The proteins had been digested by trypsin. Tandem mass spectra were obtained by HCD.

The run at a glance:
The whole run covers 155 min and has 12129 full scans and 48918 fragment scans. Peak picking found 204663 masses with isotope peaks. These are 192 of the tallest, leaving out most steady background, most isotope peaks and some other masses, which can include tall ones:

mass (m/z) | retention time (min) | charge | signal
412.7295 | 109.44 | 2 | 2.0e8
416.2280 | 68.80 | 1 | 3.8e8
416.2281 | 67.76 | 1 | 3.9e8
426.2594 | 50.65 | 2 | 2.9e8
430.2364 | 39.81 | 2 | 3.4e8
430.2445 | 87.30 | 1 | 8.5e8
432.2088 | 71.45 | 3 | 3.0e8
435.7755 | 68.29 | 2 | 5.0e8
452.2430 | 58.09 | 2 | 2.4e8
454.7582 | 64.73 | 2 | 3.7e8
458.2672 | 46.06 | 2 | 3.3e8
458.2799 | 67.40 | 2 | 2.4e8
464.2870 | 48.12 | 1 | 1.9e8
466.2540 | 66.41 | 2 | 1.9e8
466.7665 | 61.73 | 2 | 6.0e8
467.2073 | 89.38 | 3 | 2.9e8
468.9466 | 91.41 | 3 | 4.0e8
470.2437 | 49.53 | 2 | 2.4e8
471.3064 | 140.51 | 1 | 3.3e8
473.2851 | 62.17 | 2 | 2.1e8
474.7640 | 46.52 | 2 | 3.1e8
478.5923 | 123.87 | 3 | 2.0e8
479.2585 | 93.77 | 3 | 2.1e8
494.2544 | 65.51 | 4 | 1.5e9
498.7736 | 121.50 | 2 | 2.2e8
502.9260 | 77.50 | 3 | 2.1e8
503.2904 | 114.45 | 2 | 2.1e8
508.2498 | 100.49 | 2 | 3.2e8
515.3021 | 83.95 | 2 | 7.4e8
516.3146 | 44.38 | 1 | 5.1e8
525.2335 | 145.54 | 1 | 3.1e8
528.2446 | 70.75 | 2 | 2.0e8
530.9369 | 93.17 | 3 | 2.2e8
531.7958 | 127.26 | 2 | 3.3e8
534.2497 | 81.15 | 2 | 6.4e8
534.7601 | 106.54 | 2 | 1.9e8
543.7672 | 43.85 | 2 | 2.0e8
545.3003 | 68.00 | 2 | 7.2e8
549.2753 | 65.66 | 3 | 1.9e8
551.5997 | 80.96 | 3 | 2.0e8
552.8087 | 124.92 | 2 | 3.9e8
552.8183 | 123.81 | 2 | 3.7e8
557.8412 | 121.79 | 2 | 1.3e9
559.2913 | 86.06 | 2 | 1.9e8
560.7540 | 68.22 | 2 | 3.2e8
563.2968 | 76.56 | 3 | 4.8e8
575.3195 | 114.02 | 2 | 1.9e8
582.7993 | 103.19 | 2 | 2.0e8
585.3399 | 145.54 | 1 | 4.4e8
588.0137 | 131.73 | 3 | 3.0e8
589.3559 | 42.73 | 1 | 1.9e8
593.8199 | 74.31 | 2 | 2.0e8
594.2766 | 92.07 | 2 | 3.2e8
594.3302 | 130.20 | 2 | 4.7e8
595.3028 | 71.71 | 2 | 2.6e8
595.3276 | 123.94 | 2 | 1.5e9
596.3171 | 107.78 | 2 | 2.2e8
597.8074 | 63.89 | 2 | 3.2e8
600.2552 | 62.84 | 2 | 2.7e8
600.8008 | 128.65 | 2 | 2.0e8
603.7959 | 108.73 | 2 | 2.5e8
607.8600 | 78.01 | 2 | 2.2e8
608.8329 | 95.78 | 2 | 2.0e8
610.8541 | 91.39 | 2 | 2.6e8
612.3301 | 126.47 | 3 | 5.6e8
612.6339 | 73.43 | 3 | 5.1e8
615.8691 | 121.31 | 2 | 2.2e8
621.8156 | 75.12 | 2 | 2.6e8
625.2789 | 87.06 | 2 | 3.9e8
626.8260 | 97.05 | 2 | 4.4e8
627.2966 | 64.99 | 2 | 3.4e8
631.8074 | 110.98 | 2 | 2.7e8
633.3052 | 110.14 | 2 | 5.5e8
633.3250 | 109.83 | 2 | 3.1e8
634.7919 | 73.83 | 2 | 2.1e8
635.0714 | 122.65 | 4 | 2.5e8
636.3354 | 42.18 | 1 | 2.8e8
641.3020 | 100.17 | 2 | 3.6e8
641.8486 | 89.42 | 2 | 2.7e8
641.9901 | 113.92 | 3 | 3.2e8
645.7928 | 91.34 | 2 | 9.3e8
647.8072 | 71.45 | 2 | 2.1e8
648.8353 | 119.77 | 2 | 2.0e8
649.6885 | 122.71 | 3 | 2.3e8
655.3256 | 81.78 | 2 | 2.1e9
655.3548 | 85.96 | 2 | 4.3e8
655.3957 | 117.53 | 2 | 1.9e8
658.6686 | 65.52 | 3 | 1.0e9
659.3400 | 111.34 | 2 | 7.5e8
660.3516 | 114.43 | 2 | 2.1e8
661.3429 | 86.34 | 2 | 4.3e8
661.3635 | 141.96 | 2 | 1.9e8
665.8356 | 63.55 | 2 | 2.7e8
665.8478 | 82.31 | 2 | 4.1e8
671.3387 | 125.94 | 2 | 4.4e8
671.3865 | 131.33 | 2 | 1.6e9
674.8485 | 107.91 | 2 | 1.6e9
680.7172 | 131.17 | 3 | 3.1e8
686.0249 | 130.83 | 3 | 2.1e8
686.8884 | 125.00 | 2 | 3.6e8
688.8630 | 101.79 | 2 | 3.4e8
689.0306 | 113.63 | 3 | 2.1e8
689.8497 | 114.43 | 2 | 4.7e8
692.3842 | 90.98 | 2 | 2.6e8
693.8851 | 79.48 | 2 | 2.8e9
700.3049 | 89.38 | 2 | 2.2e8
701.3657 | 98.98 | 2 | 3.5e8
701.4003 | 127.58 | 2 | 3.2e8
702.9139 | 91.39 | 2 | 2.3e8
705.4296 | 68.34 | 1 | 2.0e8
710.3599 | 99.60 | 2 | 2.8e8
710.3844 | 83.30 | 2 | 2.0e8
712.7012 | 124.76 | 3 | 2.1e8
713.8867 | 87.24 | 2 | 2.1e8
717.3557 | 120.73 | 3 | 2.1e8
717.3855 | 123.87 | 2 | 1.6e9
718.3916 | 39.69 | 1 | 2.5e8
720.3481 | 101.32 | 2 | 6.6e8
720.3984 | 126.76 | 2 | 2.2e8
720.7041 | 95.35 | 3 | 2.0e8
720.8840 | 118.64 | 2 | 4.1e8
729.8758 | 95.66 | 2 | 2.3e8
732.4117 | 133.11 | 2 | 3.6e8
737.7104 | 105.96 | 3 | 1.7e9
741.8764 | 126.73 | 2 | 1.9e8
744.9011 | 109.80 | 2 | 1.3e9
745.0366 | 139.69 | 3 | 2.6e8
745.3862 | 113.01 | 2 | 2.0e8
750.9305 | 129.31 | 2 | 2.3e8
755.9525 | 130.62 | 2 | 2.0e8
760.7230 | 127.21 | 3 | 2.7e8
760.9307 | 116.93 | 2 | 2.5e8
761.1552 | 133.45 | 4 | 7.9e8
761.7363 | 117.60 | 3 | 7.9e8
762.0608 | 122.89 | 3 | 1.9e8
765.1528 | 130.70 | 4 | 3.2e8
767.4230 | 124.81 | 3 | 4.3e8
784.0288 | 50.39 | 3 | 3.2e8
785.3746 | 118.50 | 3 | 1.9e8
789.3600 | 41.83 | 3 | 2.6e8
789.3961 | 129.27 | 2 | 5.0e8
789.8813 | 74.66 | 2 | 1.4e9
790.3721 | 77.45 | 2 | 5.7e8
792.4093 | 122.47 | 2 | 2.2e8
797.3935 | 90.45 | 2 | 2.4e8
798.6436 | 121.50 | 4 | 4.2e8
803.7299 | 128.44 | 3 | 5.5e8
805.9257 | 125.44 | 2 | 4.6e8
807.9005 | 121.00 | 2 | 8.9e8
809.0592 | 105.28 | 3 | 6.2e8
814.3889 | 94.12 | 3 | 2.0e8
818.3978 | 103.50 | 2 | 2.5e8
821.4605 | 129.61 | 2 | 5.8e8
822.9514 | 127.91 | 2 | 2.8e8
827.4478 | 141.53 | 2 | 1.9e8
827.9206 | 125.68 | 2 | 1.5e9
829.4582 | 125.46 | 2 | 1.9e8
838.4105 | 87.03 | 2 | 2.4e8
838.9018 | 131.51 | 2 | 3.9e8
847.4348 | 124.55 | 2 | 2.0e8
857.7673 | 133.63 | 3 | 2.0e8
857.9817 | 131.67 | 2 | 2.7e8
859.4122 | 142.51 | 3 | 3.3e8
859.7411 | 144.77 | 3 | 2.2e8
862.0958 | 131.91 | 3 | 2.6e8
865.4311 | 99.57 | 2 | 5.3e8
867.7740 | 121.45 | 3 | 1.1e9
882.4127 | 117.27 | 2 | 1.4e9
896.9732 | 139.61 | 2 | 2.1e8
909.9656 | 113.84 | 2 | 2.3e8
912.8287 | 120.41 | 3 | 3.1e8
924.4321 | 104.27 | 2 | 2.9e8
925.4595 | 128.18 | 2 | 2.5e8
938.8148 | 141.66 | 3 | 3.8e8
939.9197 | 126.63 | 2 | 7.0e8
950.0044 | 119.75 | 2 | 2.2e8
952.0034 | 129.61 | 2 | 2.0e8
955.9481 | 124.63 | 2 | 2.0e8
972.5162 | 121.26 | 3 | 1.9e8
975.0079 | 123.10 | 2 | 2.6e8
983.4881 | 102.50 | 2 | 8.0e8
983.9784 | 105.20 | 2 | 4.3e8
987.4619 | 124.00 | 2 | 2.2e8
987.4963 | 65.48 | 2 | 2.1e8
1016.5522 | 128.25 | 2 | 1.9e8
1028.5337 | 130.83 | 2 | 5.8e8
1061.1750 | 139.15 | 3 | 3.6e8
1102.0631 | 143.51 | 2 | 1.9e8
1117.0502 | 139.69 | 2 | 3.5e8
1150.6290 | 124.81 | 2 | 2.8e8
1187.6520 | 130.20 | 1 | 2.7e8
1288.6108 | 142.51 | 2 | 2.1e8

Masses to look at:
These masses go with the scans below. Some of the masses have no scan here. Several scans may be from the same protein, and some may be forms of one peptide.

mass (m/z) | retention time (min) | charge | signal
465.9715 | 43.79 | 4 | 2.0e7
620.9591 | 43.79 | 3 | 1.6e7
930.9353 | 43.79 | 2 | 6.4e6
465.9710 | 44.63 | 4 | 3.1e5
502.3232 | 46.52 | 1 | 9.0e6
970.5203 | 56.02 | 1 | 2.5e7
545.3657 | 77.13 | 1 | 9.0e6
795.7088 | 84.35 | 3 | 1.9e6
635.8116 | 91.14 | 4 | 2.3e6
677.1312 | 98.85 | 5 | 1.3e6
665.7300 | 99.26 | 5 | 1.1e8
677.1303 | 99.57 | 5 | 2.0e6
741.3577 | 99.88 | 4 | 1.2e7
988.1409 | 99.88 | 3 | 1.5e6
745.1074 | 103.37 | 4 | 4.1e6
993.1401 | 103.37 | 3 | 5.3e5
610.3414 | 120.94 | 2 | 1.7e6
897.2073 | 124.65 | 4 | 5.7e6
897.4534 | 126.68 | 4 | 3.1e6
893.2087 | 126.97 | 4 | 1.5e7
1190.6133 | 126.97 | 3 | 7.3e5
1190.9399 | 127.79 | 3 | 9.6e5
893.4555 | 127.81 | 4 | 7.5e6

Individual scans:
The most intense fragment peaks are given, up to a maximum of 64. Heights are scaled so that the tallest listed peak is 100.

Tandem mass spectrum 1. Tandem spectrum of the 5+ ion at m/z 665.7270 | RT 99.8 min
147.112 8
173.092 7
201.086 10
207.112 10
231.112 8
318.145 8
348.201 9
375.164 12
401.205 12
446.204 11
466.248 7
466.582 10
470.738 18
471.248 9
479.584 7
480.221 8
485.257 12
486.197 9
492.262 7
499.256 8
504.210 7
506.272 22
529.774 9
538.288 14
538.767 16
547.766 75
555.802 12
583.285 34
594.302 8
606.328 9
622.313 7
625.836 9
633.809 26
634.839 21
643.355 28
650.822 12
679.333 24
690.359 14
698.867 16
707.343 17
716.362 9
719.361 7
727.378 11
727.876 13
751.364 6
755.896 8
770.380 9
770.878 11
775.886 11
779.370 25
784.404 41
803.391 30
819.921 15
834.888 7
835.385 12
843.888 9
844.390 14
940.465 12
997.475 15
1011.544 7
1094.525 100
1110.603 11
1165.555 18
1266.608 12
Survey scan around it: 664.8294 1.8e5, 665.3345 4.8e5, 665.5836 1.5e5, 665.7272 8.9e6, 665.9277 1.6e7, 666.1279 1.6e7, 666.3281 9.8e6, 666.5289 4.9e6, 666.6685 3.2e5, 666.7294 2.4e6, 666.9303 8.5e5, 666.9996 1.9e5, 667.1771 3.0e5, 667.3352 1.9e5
Proposed peptide: LPHNIDLHAVTGQGGGAEGSFTAPGHSSTFSFK
Certainty: near certain, 99%
Source protein: Copper-containing nitrite reductase (Bd2608, Q6MK08)
Peaks accounted for: 147.11 (y1); 173.09 (TA internal); 201.09 (AE internal); 348.20 (b3); 466.25 (b13+++); 466.58 (b13+++ M+1); 480.22 (HNID internal); 485.26 (b14+++); 506.27 (b9++); 538.77 (y10-H2O++); 547.77 (y10++); 555.80 (b10++); 583.29 (y11++); 606.33 (b11++); 625.84 (b12-H2O++); 633.81 (y12++); 634.84 (b12++); 690.36 (b6); 698.87 (b13++); 707.34 (y13++); 716.36 (y6); 727.38 (b14++); 727.88 (b14++ M+1); 755.90 (b15++); 775.89 (b16-NH3++); 779.37 (y15++); 784.40 (b16++); 803.39 (y7); 819.92 (b17++); 834.89 (y16-H2O++); 835.39 (y16-NH3++); 843.89 (y16++); 844.39 (y16++ M+1); 997.48 (y9); 1011.54 (b9); 1094.53 (y10); 1110.60 (b10); 1165.56 (y11); 1266.61 (y12)

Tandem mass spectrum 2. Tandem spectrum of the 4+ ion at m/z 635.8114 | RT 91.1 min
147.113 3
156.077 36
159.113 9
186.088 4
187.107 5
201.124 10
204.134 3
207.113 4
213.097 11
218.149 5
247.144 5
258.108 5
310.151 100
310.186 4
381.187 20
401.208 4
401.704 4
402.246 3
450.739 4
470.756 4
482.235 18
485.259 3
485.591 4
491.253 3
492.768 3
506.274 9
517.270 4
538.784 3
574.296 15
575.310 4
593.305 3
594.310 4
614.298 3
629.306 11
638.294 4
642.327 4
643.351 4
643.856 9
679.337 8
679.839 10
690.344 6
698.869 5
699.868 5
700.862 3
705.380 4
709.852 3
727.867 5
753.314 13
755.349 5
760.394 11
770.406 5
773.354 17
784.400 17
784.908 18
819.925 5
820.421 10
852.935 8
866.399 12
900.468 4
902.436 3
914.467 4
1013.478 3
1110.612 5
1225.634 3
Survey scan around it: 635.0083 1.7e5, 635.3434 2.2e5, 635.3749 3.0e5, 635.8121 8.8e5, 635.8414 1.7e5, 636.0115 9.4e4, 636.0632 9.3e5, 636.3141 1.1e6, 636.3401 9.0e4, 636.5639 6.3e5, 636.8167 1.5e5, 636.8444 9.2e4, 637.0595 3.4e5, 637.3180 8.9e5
Compared with scan 1, this peptide measures about 784.38 Da lighter. The peaks in common include scan 1's b6, b9++, b10, b13++, b14+++, b16++ and b17++. Moved by the same mass: scan 1's y9 to 213.10 (y2 here), y10 to 310.15 (y3 here), y12 to 482.24 (y5 here).
Proposed peptide: LPHNIDLHAVTGQGGGAEGSFTAPGH
Certainty: near certain, 99%
Source protein: Copper-containing nitrite reductase (Bd2608, Q6MK08)
Peaks accounted for: 156.08 (y1); 186.09 (GQ internal); 201.12 (VT internal); 213.10 (y2); 258.11 (GAE internal); 310.15 (y3); 381.19 (y4); 470.76 (b8++); 482.24 (y5); 485.26 (b14+++); 485.59 (b14+++ M+1); 506.27 (b9++); 629.31 (y6); 690.34 (b6); 698.87 (b13++); 755.35 (y8-H2O); 773.35 (y8); 784.40 (b16++); 784.91 (b16++ M+1); 819.93 (b17++); 1110.61 (b10)

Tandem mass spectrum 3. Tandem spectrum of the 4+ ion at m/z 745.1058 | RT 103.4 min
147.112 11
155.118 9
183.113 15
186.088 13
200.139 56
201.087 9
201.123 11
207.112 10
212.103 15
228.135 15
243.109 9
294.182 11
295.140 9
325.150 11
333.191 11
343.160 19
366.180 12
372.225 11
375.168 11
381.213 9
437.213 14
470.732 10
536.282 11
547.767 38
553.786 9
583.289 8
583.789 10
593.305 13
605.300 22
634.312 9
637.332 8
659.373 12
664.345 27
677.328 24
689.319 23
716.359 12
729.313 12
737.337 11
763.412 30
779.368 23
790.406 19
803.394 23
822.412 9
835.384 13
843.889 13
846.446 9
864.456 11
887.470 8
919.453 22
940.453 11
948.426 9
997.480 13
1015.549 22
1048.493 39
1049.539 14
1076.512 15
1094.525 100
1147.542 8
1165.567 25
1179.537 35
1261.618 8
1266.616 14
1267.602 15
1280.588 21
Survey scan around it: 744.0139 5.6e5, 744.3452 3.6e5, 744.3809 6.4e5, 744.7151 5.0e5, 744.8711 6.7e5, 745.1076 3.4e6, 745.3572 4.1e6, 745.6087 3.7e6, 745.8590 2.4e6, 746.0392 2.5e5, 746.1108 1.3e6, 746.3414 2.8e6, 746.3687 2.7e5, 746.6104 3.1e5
Against scan 1, this peptide measures about 347.20 Da lighter. The peaks in common include scan 1's y9, y10, y10++, y11, y11++, y12, y15++ and y16++. Shifted by that mass, divided by the ion's charge: that scan's b6 to 343.16 (b3 here), b9 to 664.35 (b6 here), b10 to 763.41 (b7 here), b14++ to 553.79 (b11++ here).
Proposed peptide: NIDLHAVTGQGGGAEGSFTAPGHSSTFSFK
Certainty: near certain, 99%
Source protein: Copper-containing nitrite reductase (Bd2608, Q6MK08)
Peaks accounted for: 147.11 (y1); 183.11 (VT-H2O internal); 186.09 (GQ internal); 200.14 (a2); 201.09 (AE internal); 201.12 (VT internal); 228.14 (b2); 243.11 (GQG internal); 294.18 (y2); 325.15 (b3-H2O); 343.16 (b3); 366.18 (DLH internal); 381.21 (y3); 437.21 (DLHA internal); 470.73 (y8++); 547.77 (y10++); 553.79 (b11++); 583.29 (y11++); 583.79 (y11++ M+1); 593.31 (b5); 664.35 (b6); 716.36 (y6); 763.41 (b7); 779.37 (y15++); 803.39 (y7); 835.38 (y16-NH3++); 843.89 (y16++); 846.45 (b8-H2O); 864.46 (b8); 940.45 (y8); 997.48 (y9); 1048.49 (y22-H2O++); 1049.54 (b10); 1076.51 (y10-H2O); 1094.53 (y10); 1147.54 (y11-H2O); 1165.57 (y11); 1266.62 (y12)

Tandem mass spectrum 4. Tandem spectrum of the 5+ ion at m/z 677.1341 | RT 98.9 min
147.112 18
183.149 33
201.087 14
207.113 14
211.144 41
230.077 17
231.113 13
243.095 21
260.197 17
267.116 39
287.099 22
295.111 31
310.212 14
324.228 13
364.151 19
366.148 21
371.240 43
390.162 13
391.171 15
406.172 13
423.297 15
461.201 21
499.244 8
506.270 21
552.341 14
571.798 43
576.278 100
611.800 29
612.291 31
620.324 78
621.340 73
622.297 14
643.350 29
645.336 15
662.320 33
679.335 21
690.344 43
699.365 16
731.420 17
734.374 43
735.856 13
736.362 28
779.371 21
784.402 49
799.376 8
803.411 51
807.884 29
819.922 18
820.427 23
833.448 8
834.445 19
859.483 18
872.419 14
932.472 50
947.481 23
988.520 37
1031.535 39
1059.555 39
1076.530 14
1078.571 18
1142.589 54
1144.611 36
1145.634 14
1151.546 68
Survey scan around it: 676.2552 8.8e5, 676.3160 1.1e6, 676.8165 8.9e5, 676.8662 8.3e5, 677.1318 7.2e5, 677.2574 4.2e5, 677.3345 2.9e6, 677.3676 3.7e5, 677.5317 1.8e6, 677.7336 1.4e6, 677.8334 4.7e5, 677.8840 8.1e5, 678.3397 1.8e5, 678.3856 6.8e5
Proposed peptide: LPHNIDLHAVTGQGGGAEGSFTAPGH[Carbamidomethyl]SSTFSFK
Certainty: long shot, 30%
Source protein: Copper-containing nitrite reductase (Bd2608, Q6MK08), if the peptide is right
Peaks accounted for: 147.11 (y1); 183.15 (a2); 211.14 (b2); 499.24 (y8++); 506.27 (b9++); 576.28 (y10++); 611.80 (y11++); 662.32 (y12++); 735.86 (y13++); 779.37 (y14++); 784.40 (b16++); 799.38 (y15-NH3++); 807.88 (y15++); 819.92 (b17++); 820.43 (b17++ M+1); 1151.55 (y10)

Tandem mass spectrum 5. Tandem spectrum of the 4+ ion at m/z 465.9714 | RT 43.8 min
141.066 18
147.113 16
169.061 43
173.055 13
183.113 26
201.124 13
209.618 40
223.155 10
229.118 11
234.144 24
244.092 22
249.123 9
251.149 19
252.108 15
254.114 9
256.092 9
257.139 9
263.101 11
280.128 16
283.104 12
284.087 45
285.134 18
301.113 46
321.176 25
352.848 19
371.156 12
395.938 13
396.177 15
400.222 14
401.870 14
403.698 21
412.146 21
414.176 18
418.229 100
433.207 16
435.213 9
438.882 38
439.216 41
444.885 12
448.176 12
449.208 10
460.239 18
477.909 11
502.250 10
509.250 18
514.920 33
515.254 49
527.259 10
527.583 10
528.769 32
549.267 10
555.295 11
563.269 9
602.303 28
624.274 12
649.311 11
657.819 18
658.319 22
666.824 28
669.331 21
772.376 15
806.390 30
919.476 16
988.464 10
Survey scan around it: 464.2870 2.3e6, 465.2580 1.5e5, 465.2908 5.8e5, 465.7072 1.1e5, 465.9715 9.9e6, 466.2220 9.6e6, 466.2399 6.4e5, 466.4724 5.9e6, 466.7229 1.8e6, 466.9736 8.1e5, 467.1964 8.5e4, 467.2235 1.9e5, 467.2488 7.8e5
Proposed peptide: EGDQVEFHLHNHPSSK
Certainty: near certain, 99%
Source protein: Copper-containing nitrite reductase (Bd2608, Q6MK08)
Peaks accounted for: 147.11 (y1); 169.06 (b2-H2O); 173.06 (GD internal); 201.12 (VE-CO internal); 209.62 (y4++); 223.16 (HL-CO internal); 229.12 (VE internal); 234.14 (y2); 244.09 (DQ internal); 251.15 (HL internal); 252.11 (HN internal); 257.14 (FH-CO internal); 284.09 (b3-H2O); 285.13 (FH internal); 301.11 (GDQ internal); 321.18 (y3); 352.85 (y9+++); 400.22 (y4-H2O); 401.87 (y10+++); 403.70 (y7++); 412.15 (b4-H2O); 414.18 (EFH internal); 418.23 (y4); 444.89 (y11+++); 460.24 (y8++); 477.91 (y12+++); 502.25 (HLHN internal); 527.26 (EFHL internal); 528.77 (y9++); 602.30 (y10++); 657.82 (y11-H2O++); 658.32 (y11-H2O++ M+1); 666.82 (y11++); 669.33 (y6); 806.39 (y7); 919.48 (y8)

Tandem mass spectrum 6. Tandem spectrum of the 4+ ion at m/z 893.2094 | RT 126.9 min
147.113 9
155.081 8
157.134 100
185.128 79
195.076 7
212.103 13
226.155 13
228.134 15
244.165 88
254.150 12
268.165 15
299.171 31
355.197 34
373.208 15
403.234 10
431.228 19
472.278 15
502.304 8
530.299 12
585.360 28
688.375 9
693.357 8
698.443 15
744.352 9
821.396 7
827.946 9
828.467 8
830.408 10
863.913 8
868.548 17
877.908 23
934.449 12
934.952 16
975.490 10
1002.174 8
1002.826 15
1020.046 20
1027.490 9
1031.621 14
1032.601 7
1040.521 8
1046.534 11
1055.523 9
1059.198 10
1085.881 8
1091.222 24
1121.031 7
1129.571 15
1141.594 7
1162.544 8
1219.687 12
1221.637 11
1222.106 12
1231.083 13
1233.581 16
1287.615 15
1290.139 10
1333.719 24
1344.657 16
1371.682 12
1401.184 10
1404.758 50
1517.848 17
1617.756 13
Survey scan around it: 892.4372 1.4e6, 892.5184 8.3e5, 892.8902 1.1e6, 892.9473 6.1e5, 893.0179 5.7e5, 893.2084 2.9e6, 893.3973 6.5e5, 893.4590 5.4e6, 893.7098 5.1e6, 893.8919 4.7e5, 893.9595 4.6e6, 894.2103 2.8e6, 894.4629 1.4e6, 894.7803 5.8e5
Proposed peptide: ALNPGLYVYHC[Carbamidomethyl]ATAPVGMHIANGMYGLILVEPK
Certainty: near certain, 99%
Source protein: Copper-containing nitrite reductase (Bd2608, Q6MK08)
Peaks accounted for: 147.11 (y1); 155.08 (PG internal); 157.13 (a2); 185.13 (b2); 212.10 (NP internal); 226.16 (y2-H2O); 228.13 (LN internal); 244.17 (y2); 254.15 (PVG internal); 268.17 (PGL internal); 299.17 (b3); 355.20 (y3-H2O); 373.21 (y3); 431.23 (PGLY internal); 472.28 (y4); 530.30 (PGLYV internal); 585.36 (y5); 693.36 (PGLYVY internal); 698.44 (y6); 827.95 (y15++); 828.47 (b8); 868.55 (y8); 1002.17 (y27+++); 1020.05 (y19++); 1031.62 (y9); 1091.22 (y30+++); 1141.59 (y22++); 1219.69 (y11); 1221.64 (y23++); 1290.14 (y24++); 1333.72 (y12); 1371.68 (y25++); 1404.76 (y13); 1517.85 (y14)

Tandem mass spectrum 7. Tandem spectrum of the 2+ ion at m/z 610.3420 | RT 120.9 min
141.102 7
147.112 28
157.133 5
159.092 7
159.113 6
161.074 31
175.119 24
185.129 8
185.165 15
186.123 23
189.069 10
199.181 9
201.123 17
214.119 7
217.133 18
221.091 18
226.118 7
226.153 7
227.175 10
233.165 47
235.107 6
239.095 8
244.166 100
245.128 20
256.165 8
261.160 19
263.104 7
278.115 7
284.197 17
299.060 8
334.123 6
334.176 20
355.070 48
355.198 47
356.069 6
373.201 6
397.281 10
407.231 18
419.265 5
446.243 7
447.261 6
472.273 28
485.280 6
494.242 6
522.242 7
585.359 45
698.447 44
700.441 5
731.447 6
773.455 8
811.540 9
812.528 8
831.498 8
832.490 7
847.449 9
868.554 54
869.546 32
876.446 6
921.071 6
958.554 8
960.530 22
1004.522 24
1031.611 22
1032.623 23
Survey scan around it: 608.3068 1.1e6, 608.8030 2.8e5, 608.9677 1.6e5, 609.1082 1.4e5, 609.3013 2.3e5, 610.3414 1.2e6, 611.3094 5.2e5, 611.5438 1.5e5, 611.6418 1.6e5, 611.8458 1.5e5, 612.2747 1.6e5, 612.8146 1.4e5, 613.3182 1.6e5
Relative to scan 6, this peptide measures about 2350.14 Da lighter. Shared peaks include that scan's y1, y2, y3, y4, y5, y6, y8 and y9.
Proposed peptide: GMYGLILVEPK
Certainty: near certain, 99%
Source protein: Copper-containing nitrite reductase (Bd2608, Q6MK08)
Peaks accounted for: 147.11 (y1); 161.07 (a2); 189.07 (b2); 199.18 (LI-CO internal); 221.09 (YG internal); 226.15 (y2-H2O); 227.18 (LI internal); 244.17 (y2); 284.20 (GLI internal); 334.12 (b3-H2O); 334.18 (YGL internal); 355.20 (y3-H2O); 373.20 (y3); 397.28 (GLIL internal); 447.26 (YGLI internal); 472.27 (y4); 494.24 (a5); 522.24 (b5); 585.36 (y5); 698.45 (y6); 811.54 (y7); 868.55 (y8); 1031.61 (y9); 1032.62 (y9 M+1)

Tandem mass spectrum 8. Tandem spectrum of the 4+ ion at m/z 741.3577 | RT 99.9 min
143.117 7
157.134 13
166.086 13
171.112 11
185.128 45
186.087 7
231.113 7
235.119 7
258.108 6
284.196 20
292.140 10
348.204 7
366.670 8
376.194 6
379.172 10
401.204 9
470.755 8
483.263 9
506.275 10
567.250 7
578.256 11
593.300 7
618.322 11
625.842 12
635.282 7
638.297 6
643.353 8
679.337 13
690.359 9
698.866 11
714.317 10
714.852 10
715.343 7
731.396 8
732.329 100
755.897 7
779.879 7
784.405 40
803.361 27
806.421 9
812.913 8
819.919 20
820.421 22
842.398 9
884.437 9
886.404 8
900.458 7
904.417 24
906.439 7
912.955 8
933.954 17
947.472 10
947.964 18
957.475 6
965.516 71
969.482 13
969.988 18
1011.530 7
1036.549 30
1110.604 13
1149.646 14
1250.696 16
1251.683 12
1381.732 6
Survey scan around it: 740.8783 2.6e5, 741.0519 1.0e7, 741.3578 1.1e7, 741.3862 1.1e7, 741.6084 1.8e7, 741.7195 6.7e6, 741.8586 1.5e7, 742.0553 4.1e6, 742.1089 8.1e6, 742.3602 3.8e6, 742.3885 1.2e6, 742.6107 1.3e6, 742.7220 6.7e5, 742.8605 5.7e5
Compared with scan 1, this peptide measures about 362.20 Da lighter. Recurring here: that scan's b6, b9, b9++, b10, b13++, b15++, b16++ and b17++. Shifted by that mass, divided by the ion's charge: that scan's y9 to 635.28 (y6 here), y10 to 732.33 (y7 here), y10++ to 366.67 (y7++ here), y11 to 803.36 (y8 here), y12 to 904.42 (y9 here).
Proposed peptide: LPHNIDLHAVTGQGGGAEGSFTAPGHSSTF
Certainty: near certain, 99%
Source protein: Copper-containing nitrite reductase (Bd2608, Q6MK08)
Peaks accounted for: 143.12 (AV-CO internal); 166.09 (y1); 171.11 (AV internal); 186.09 (GQ internal); 235.12 (PH internal); 258.11 (GAE internal); 292.14 (PGH internal); 348.20 (b3); 366.67 (y7++); 379.17 (PGHS internal); 470.76 (b8++); 506.28 (b9++); 567.25 (PGHSST internal); 578.26 (y5); 625.84 (b12-H2O++); 635.28 (y6); 690.36 (b6); 698.87 (b13++); 714.32 (y7-H2O); 732.33 (y7); 755.90 (b15++); 784.41 (b16++); 803.36 (y8); 819.92 (b17++); 820.42 (b17++ M+1); 884.44 (b18++); 886.40 (y9-H2O); 904.42 (y9); 912.96 (b19++); 947.47 (b20-H2O++); 947.96 (b20-NH3++); 1011.53 (b9); 1110.60 (b10)

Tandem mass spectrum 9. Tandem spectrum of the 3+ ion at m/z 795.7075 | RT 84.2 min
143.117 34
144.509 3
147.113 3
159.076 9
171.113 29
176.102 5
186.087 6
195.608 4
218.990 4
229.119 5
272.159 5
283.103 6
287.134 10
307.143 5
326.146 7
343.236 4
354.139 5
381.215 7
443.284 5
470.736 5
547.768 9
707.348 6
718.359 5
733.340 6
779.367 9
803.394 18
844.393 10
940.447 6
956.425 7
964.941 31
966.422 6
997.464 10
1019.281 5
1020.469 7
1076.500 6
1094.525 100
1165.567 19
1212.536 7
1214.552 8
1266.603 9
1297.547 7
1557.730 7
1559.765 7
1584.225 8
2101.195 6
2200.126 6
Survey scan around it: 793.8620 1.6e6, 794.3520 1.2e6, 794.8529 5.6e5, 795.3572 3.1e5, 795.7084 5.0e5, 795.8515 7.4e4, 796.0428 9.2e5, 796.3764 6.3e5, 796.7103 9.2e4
Compared with scan 3, this peptide measures about 592.29 Da lighter. Recurring here: that scan's y8, y8++, y9, y10, y10++, y11, y12 and y15++. Moved by the same mass: that scan's b7 to 171.11 (b2 here), b8 to 272.16 (b3 here).
Proposed peptide: AVTGQGGGAEGSFTAPGHSSTFSFK
Certainty: near certain, 99%
Source protein: Copper-containing nitrite reductase (Bd2608, Q6MK08)
Peaks accounted for: 143.12 (a2); 147.11 (y1); 159.08 (TG internal); 171.11 (b2); 186.09 (GQ internal); 272.16 (b3); 287.13 (TGQ internal); 381.22 (y3); 470.74 (y8++); 547.77 (y10++); 707.35 (y13++); 779.37 (y15++); 803.39 (y7); 940.45 (y8); 956.43 (y20-NH3++); 964.94 (y20++); 997.46 (y9); 1020.47 (y21-NH3++); 1076.50 (y10-H2O); 1094.53 (y10); 1165.57 (y11); 1266.60 (y12); 1557.73 (y15)

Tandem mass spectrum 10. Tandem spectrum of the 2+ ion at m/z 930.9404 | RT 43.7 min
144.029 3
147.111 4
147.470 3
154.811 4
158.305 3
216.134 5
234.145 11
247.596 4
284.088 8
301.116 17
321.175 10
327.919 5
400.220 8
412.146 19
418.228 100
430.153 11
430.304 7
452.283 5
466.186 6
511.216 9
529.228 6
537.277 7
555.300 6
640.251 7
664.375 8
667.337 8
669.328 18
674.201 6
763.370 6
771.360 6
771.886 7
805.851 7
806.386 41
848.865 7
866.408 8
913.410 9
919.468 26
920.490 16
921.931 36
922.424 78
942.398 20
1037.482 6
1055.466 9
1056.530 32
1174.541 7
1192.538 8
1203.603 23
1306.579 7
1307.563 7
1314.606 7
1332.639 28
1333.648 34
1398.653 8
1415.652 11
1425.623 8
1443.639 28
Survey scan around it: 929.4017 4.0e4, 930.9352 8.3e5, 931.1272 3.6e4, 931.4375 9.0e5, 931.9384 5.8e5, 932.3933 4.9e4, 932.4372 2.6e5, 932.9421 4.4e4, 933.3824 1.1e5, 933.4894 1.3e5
Same neutral mass as scan 5, at another charge and at about the same time. The peaks in common include that scan's y1, y2, y3, y4, y6, y7 and y8.
Proposed peptide: EGDQVEFHLHNHPSSK
Certainty: very likely, 90%
Source protein: Copper-containing nitrite reductase (Bd2608, Q6MK08)
Peaks accounted for: 147.11 (y1); 216.13 (y2-H2O); 234.15 (y2); 284.09 (b3-H2O); 301.12 (GDQ internal); 321.18 (y3); 400.22 (y4-H2O); 412.15 (b4-H2O); 418.23 (y4); 430.15 (b4); 511.22 (b5-H2O); 529.23 (b5); 537.28 (y5-H2O); 640.25 (b6-H2O); 669.33 (y6); 771.89 (y13-NH3++); 805.85 (b14-NH3++); 806.39 (y7); 848.87 (b15-H2O++); 866.41 (y15++); 919.47 (y8); 921.93 (parent-H2O++); 922.42 (parent-NH3++); 942.40 (b8); 1037.48 (b9-H2O); 1055.47 (b9); 1056.53 (y9); 1174.54 (b10-H2O); 1192.54 (b10); 1203.60 (y10); 1306.58 (b11); 1332.64 (y11); 1333.65 (y11 M+1); 1425.62 (b12-H2O); 1443.64 (b12)

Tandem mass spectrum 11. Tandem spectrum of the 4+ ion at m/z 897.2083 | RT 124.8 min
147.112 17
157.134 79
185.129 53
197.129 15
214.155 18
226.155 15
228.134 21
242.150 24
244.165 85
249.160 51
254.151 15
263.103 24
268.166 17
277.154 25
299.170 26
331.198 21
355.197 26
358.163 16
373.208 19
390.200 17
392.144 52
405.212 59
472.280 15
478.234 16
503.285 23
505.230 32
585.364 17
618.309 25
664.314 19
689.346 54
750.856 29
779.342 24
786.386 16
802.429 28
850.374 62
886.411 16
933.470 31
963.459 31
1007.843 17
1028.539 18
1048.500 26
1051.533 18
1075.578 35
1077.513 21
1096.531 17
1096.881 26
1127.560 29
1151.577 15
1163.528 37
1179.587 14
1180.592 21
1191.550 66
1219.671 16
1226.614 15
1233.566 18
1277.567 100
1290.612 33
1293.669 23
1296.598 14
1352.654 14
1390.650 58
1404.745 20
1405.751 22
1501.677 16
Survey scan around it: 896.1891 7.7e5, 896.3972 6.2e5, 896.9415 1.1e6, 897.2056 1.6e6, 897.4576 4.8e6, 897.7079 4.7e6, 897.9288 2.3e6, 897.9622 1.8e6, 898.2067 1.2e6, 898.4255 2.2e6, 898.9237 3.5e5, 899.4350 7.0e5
Relative to scan 6, the neutral mass is about 16.00 Da heavier. Recurring here: scan 6's b3, y1, y2, y3, y4, y5, y11 and y13.
Proposed peptide: ALNPGLYVYHC[Carbamidomethyl]ATAPVGM[Oxidation]HIANGMYGLILVEPK
Certainty: very likely, 85%
Source protein: Copper-containing nitrite reductase (Bd2608, Q6MK08)
Peaks accounted for: 147.11 (y1); 157.13 (a2); 185.13 (b2); 226.16 (y2-H2O); 244.17 (y2); 254.15 (PVG internal); 268.17 (PGL internal); 299.17 (b3); 355.20 (y3-H2O); 373.21 (y3); 472.28 (y4); 585.36 (y5); 963.46 (b27+++); 1219.67 (y11); 1404.75 (y13); 1405.75 (y13 M+1)
Probable co-eluting peptide: YLQINDDMIADLQDK (2+), giving 277.15 (b2); 390.20 (y3); 405.21 (b3); 503.29 (y4); 618.31 (y5); 689.35 (y6); 802.43 (y7); 933.47 (y8); 1048.50 (y9); 1163.53 (y10); 1277.57 (y11); 1390.65 (y12)

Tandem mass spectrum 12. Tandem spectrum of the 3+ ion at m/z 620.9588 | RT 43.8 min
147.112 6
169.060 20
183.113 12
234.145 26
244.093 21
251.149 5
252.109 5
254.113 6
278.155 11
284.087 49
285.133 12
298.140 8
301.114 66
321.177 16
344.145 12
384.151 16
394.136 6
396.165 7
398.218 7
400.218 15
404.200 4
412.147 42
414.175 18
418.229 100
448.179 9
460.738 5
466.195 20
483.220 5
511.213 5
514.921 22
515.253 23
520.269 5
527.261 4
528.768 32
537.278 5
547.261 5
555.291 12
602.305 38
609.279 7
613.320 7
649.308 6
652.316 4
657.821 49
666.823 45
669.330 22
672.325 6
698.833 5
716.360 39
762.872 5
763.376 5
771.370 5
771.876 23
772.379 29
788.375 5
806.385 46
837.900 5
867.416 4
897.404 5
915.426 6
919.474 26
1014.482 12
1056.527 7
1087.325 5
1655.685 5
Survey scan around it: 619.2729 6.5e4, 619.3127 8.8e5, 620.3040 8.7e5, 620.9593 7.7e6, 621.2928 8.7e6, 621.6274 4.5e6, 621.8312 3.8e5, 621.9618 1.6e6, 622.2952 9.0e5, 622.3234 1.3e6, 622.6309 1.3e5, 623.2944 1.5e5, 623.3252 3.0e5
The same neutral mass as scan 5, at another charge and at about the same time. Shared peaks include scan 5's y3, y4, y6, y7, y8, y9++, y10++ and y11++.
Proposed peptide: EGDQVEFHLHNHPSSK
Certainty: near certain, 99%
Source protein: Copper-containing nitrite reductase (Bd2608, Q6MK08)
Peaks accounted for: 147.11 (y1); 169.06 (b2-H2O); 234.15 (y2); 244.09 (DQ internal); 251.15 (HL internal); 252.11 (HN internal); 284.09 (b3-H2O); 285.13 (FH internal); 301.11 (GDQ internal); 321.18 (y3); 396.17 (EFH-H2O internal); 398.22 (FHL internal); 400.22 (y4-H2O); 412.15 (b4-H2O); 414.18 (EFH internal); 418.23 (y4); 511.21 (b5-H2O); 527.26 (EFHL internal); 528.77 (y9++); 537.28 (y5-H2O); 555.29 (y5); 602.31 (y10++); 657.82 (y11-H2O++); 666.82 (y11++); 669.33 (y6); 716.36 (y12++); 771.88 (y13-NH3++); 772.38 (y13-NH3++ M+1); 788.38 (y7-H2O); 806.39 (y7); 837.90 (y14++); 919.47 (y8); 1056.53 (y9)

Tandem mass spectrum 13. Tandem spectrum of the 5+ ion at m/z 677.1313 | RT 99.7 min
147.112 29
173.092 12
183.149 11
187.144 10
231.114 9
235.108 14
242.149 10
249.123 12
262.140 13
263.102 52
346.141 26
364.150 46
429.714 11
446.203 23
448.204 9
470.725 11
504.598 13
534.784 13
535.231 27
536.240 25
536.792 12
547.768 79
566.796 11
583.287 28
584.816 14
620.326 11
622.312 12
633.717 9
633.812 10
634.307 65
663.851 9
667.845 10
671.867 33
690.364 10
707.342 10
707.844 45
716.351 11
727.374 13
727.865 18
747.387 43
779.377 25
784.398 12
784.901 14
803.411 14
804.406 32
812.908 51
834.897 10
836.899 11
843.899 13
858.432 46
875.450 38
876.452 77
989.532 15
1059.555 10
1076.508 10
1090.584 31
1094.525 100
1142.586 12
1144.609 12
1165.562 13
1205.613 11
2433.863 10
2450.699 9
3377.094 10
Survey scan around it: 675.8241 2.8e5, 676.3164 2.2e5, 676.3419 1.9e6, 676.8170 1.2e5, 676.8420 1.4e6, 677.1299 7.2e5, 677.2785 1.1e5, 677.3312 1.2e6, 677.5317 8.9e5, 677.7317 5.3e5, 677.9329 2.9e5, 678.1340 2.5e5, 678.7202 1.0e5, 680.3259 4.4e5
Proposed peptide: LPH[Carbamidomethyl]NIDLHAVTGQGGGAEGSFTAPGHSSTFSFK
Certainty: long shot, 25%
Lower-ranked matches: LPHNIDLH[Carbamidomethyl]AVTGQGGGAEGSFTAPGHSSTFSFK [long shot, 10%]
Source protein: Copper-containing nitrite reductase (Bd2608, Q6MK08), if the peptide is right
Fragments explained for the leading candidate: 147.11 (y1); 183.15 (a2); 470.73 (y8++); 534.78 (b9++); 547.77 (y10++); 583.29 (y11++); 633.81 (y12++); 707.34 (y13++); 716.35 (y6); 727.37 (b13++); 747.39 (b6); 779.38 (y15++); 784.40 (b15++); 784.90 (b15++ M+1); 804.41 (b16-NH3++); 812.91 (b16++); 834.90 (y16-H2O++); 843.90 (y16++); 1076.51 (y10-H2O); 1094.53 (y10); 1165.56 (y11)

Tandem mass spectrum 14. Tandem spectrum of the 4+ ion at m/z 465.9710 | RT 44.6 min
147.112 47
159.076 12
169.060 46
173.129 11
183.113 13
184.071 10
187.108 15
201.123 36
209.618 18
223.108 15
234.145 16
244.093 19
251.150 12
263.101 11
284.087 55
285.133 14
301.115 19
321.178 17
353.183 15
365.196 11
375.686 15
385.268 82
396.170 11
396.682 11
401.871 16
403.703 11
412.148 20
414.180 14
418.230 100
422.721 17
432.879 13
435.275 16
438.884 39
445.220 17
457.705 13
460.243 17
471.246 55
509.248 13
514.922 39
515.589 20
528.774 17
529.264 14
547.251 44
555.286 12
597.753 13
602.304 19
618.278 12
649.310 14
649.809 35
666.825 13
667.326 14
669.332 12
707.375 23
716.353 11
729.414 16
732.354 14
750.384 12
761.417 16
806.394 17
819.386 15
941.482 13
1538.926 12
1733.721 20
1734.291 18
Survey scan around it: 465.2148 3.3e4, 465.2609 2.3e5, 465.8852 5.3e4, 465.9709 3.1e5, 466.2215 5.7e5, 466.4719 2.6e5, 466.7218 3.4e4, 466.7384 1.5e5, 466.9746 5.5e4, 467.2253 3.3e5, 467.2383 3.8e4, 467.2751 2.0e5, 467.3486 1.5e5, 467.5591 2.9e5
The same neutral mass as scan 12, at another charge. Recurring here: scan 12's y4, y5, y6, y7, y9++, y10++, y11++ and y12++.
Proposed peptide: EGDQVEFHLHNHPSSK
Certainty: near certain, 99%
Source protein: Copper-containing nitrite reductase (Bd2608, Q6MK08)
Peaks accounted for: 147.11 (y1); 159.08 (a2); 169.06 (b2-H2O); 209.62 (y4++); 234.15 (y2); 284.09 (b3-H2O); 301.12 (GDQ internal); 321.18 (y3); 365.20 (LHN internal); 401.87 (y10+++); 403.70 (y7++); 412.15 (b4-H2O); 414.18 (EFH internal); 418.23 (y4); 460.24 (y8++); 528.77 (y9++); 555.29 (y5); 602.30 (y10++); 666.83 (y11++); 667.33 (y11++ M+1); 669.33 (y6); 716.35 (y12++); 806.39 (y7)

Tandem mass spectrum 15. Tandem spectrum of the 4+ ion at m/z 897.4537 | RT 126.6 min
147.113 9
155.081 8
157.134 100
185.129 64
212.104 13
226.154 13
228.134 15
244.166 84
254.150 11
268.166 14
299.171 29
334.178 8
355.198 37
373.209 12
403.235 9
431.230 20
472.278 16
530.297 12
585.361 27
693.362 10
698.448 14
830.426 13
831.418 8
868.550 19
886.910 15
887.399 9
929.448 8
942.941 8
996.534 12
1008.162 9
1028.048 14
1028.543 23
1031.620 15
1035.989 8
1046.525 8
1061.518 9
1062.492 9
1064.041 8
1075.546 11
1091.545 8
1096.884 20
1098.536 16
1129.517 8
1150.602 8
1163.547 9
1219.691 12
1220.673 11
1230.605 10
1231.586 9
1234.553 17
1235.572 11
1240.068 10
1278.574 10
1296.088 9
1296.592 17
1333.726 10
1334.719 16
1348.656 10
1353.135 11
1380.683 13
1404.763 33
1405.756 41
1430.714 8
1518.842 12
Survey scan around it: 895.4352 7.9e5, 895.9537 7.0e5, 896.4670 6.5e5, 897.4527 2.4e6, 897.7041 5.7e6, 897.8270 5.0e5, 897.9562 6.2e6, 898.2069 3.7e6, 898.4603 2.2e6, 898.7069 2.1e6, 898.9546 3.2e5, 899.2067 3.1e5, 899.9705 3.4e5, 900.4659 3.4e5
Against scan 11, the neutral mass is about 0.98 Da heavier. Shared peaks include scan 11's b2, b3, y1, y2, y3, y4, y5 and y11. Moved by the same mass: scan 11's y13 to 1405.76.
Proposed peptide: ALNPGLYVYHC[Carbamidomethyl]ATAPVGM[Oxidation]HIAN[Deamidated]GMYGLILVEPK
Certainty: likely, 80%
Source protein: Copper-containing nitrite reductase (Bd2608, Q6MK08), if the peptide is right
Peaks accounted for: 147.11 (y1); 155.08 (PG internal); 157.13 (a2); 185.13 (b2); 212.10 (NP internal); 226.15 (y2-H2O); 228.13 (LN internal); 244.17 (y2); 254.15 (PVG internal); 268.17 (PGL internal); 299.17 (b3); 334.18 (GLY internal); 355.20 (y3-H2O); 373.21 (y3); 431.23 (PGLY internal); 472.28 (y4); 530.30 (PGLYV internal); 585.36 (y5); 693.36 (PGLYVY internal); 698.45 (y6); 868.55 (y8); 996.53 (y19-CH4SO++); 1028.54 (y19++); 1031.62 (y9); 1064.04 (y20++); 1091.55 (b20++); 1096.88 (y30+++); 1219.69 (y11); 1278.57 (b24++); 1334.72 (y12); 1405.76 (y13); 1518.84 (y14)

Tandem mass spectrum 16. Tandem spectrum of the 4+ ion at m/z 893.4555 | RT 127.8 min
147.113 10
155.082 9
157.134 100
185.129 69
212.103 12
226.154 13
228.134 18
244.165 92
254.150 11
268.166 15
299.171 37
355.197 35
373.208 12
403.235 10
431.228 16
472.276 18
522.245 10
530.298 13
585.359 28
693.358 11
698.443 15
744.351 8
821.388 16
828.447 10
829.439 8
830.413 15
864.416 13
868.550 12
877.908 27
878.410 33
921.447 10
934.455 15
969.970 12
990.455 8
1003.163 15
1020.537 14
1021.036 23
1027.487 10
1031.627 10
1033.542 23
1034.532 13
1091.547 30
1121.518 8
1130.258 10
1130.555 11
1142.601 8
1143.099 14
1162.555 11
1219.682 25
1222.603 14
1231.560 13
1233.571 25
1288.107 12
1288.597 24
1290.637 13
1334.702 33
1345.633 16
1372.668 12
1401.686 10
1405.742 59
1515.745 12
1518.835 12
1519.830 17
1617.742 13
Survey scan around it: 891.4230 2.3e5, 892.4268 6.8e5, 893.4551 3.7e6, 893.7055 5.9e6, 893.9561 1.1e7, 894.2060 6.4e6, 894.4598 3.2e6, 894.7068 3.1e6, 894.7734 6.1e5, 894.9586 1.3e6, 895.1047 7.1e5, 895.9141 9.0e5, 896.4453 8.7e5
Against scan 6, the neutral mass is about 0.98 Da heavier. Shared peaks include that scan's y1, y2, y3, y4, y5, y6, y8 and y11. Moved by the same mass, divided by the ion's charge: scan 6's y12 to 1334.70, y13 to 1405.74, y14 to 1518.84, y19++ to 1020.54, y24++ to 1290.64.
Proposed peptide: ALNPGLYVYHC[Carbamidomethyl]ATAPVGMHIAN[Deamidated]GMYGLILVEPK
Certainty: near certain, 98%
Source protein: Copper-containing nitrite reductase (Bd2608, Q6MK08)
Peaks accounted for: 147.11 (y1); 155.08 (PG internal); 157.13 (a2); 185.13 (b2); 212.10 (NP internal); 226.15 (y2-H2O); 228.13 (LN internal); 244.17 (y2); 254.15 (PVG internal); 268.17 (PGL internal); 299.17 (b3); 355.20 (y3-H2O); 373.21 (y3); 431.23 (PGLY internal); 472.28 (y4); 522.25 (PVGMH internal); 530.30 (PGLYV internal); 585.36 (y5); 693.36 (PGLYVY internal); 698.44 (y6); 868.55 (y8); 1020.54 (y19++); 1021.04 (y19++ M+1); 1091.55 (y30+++); 1219.68 (y11); 1290.64 (y24++); 1334.70 (y12); 1405.74 (y13); 1518.84 (y14); 1519.83 (y14 M+1)

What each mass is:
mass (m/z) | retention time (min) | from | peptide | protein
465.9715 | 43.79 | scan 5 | EGDQVEFHLHNHPSSK | Copper-containing nitrite reductase (Q6MK08)
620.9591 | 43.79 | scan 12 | EGDQVEFHLHNHPSSK | Copper-containing nitrite reductase (Q6MK08)
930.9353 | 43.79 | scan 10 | EGDQVEFHLHNHPSSK | Copper-containing nitrite reductase (Q6MK08)
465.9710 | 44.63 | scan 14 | EGDQVEFHLHNHPSSK | Copper-containing nitrite reductase (Q6MK08)
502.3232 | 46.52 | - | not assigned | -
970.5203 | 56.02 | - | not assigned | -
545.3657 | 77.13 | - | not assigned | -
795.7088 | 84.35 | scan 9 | AVTGQGGGAEGSFTAPGHSSTFSFK | Copper-containing nitrite reductase (Q6MK08)
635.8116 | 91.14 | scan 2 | LPHNIDLHAVTGQGGGAEGSFTAPGH | Copper-containing nitrite reductase (Q6MK08)
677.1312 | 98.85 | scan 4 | LPHNIDLHAVTGQGGGAEGSFTAPGH[Carbamidomethyl]SSTFSFK (only a guess) | Copper-containing nitrite reductase (Q6MK08), if the peptide is right
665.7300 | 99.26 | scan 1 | LPHNIDLHAVTGQGGGAEGSFTAPGHSSTFSFK | Copper-containing nitrite reductase (Q6MK08)
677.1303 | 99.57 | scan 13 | LPH[Carbamidomethyl]NIDLHAVTGQGGGAEGSFTAPGHSSTFSFK (only a guess) | Copper-containing nitrite reductase (Q6MK08), if the peptide is right
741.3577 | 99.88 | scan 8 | LPHNIDLHAVTGQGGGAEGSFTAPGHSSTF | Copper-containing nitrite reductase (Q6MK08)
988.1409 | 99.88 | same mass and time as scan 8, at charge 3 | LPHNIDLHAVTGQGGGAEGSFTAPGHSSTF | Copper-containing nitrite reductase (Q6MK08)
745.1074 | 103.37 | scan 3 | NIDLHAVTGQGGGAEGSFTAPGHSSTFSFK | Copper-containing nitrite reductase (Q6MK08)
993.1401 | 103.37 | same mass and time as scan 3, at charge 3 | NIDLHAVTGQGGGAEGSFTAPGHSSTFSFK | Copper-containing nitrite reductase (Q6MK08)
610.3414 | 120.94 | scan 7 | GMYGLILVEPK | Copper-containing nitrite reductase (Q6MK08)
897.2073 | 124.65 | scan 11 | ALNPGLYVYHC[Carbamidomethyl]ATAPVGM[Oxidation]HIANGMYGLILVEPK | Copper-containing nitrite reductase (Q6MK08)
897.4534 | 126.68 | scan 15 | ALNPGLYVYHC[Carbamidomethyl]ATAPVGM[Oxidation]HIAN[Deamidated]GMYGLILVEPK (uncertain) | Copper-containing nitrite reductase (Q6MK08), if the peptide is right
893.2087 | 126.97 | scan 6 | ALNPGLYVYHC[Carbamidomethyl]ATAPVGMHIANGMYGLILVEPK | Copper-containing nitrite reductase (Q6MK08)
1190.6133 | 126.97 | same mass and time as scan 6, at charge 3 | ALNPGLYVYHC[Carbamidomethyl]ATAPVGMHIANGMYGLILVEPK | Copper-containing nitrite reductase (Q6MK08)
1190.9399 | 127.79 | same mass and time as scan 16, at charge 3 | ALNPGLYVYHC[Carbamidomethyl]ATAPVGMHIAN[Deamidated]GMYGLILVEPK | Copper-containing nitrite reductase (Q6MK08)
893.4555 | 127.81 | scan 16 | ALNPGLYVYHC[Carbamidomethyl]ATAPVGMHIAN[Deamidated]GMYGLILVEPK | Copper-containing nitrite reductase (Q6MK08)

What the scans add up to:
- Scans 1, 2, 3, 5, 6, 7, 8, 9, 10, 11, 12, 14 and 16: 8 peptides of Copper-containing nitrite reductase (Bd2608, Q6MK08). These scans cover residues 91-172 of its 471 residues. Scans 4, 13 and 15 may belong here too.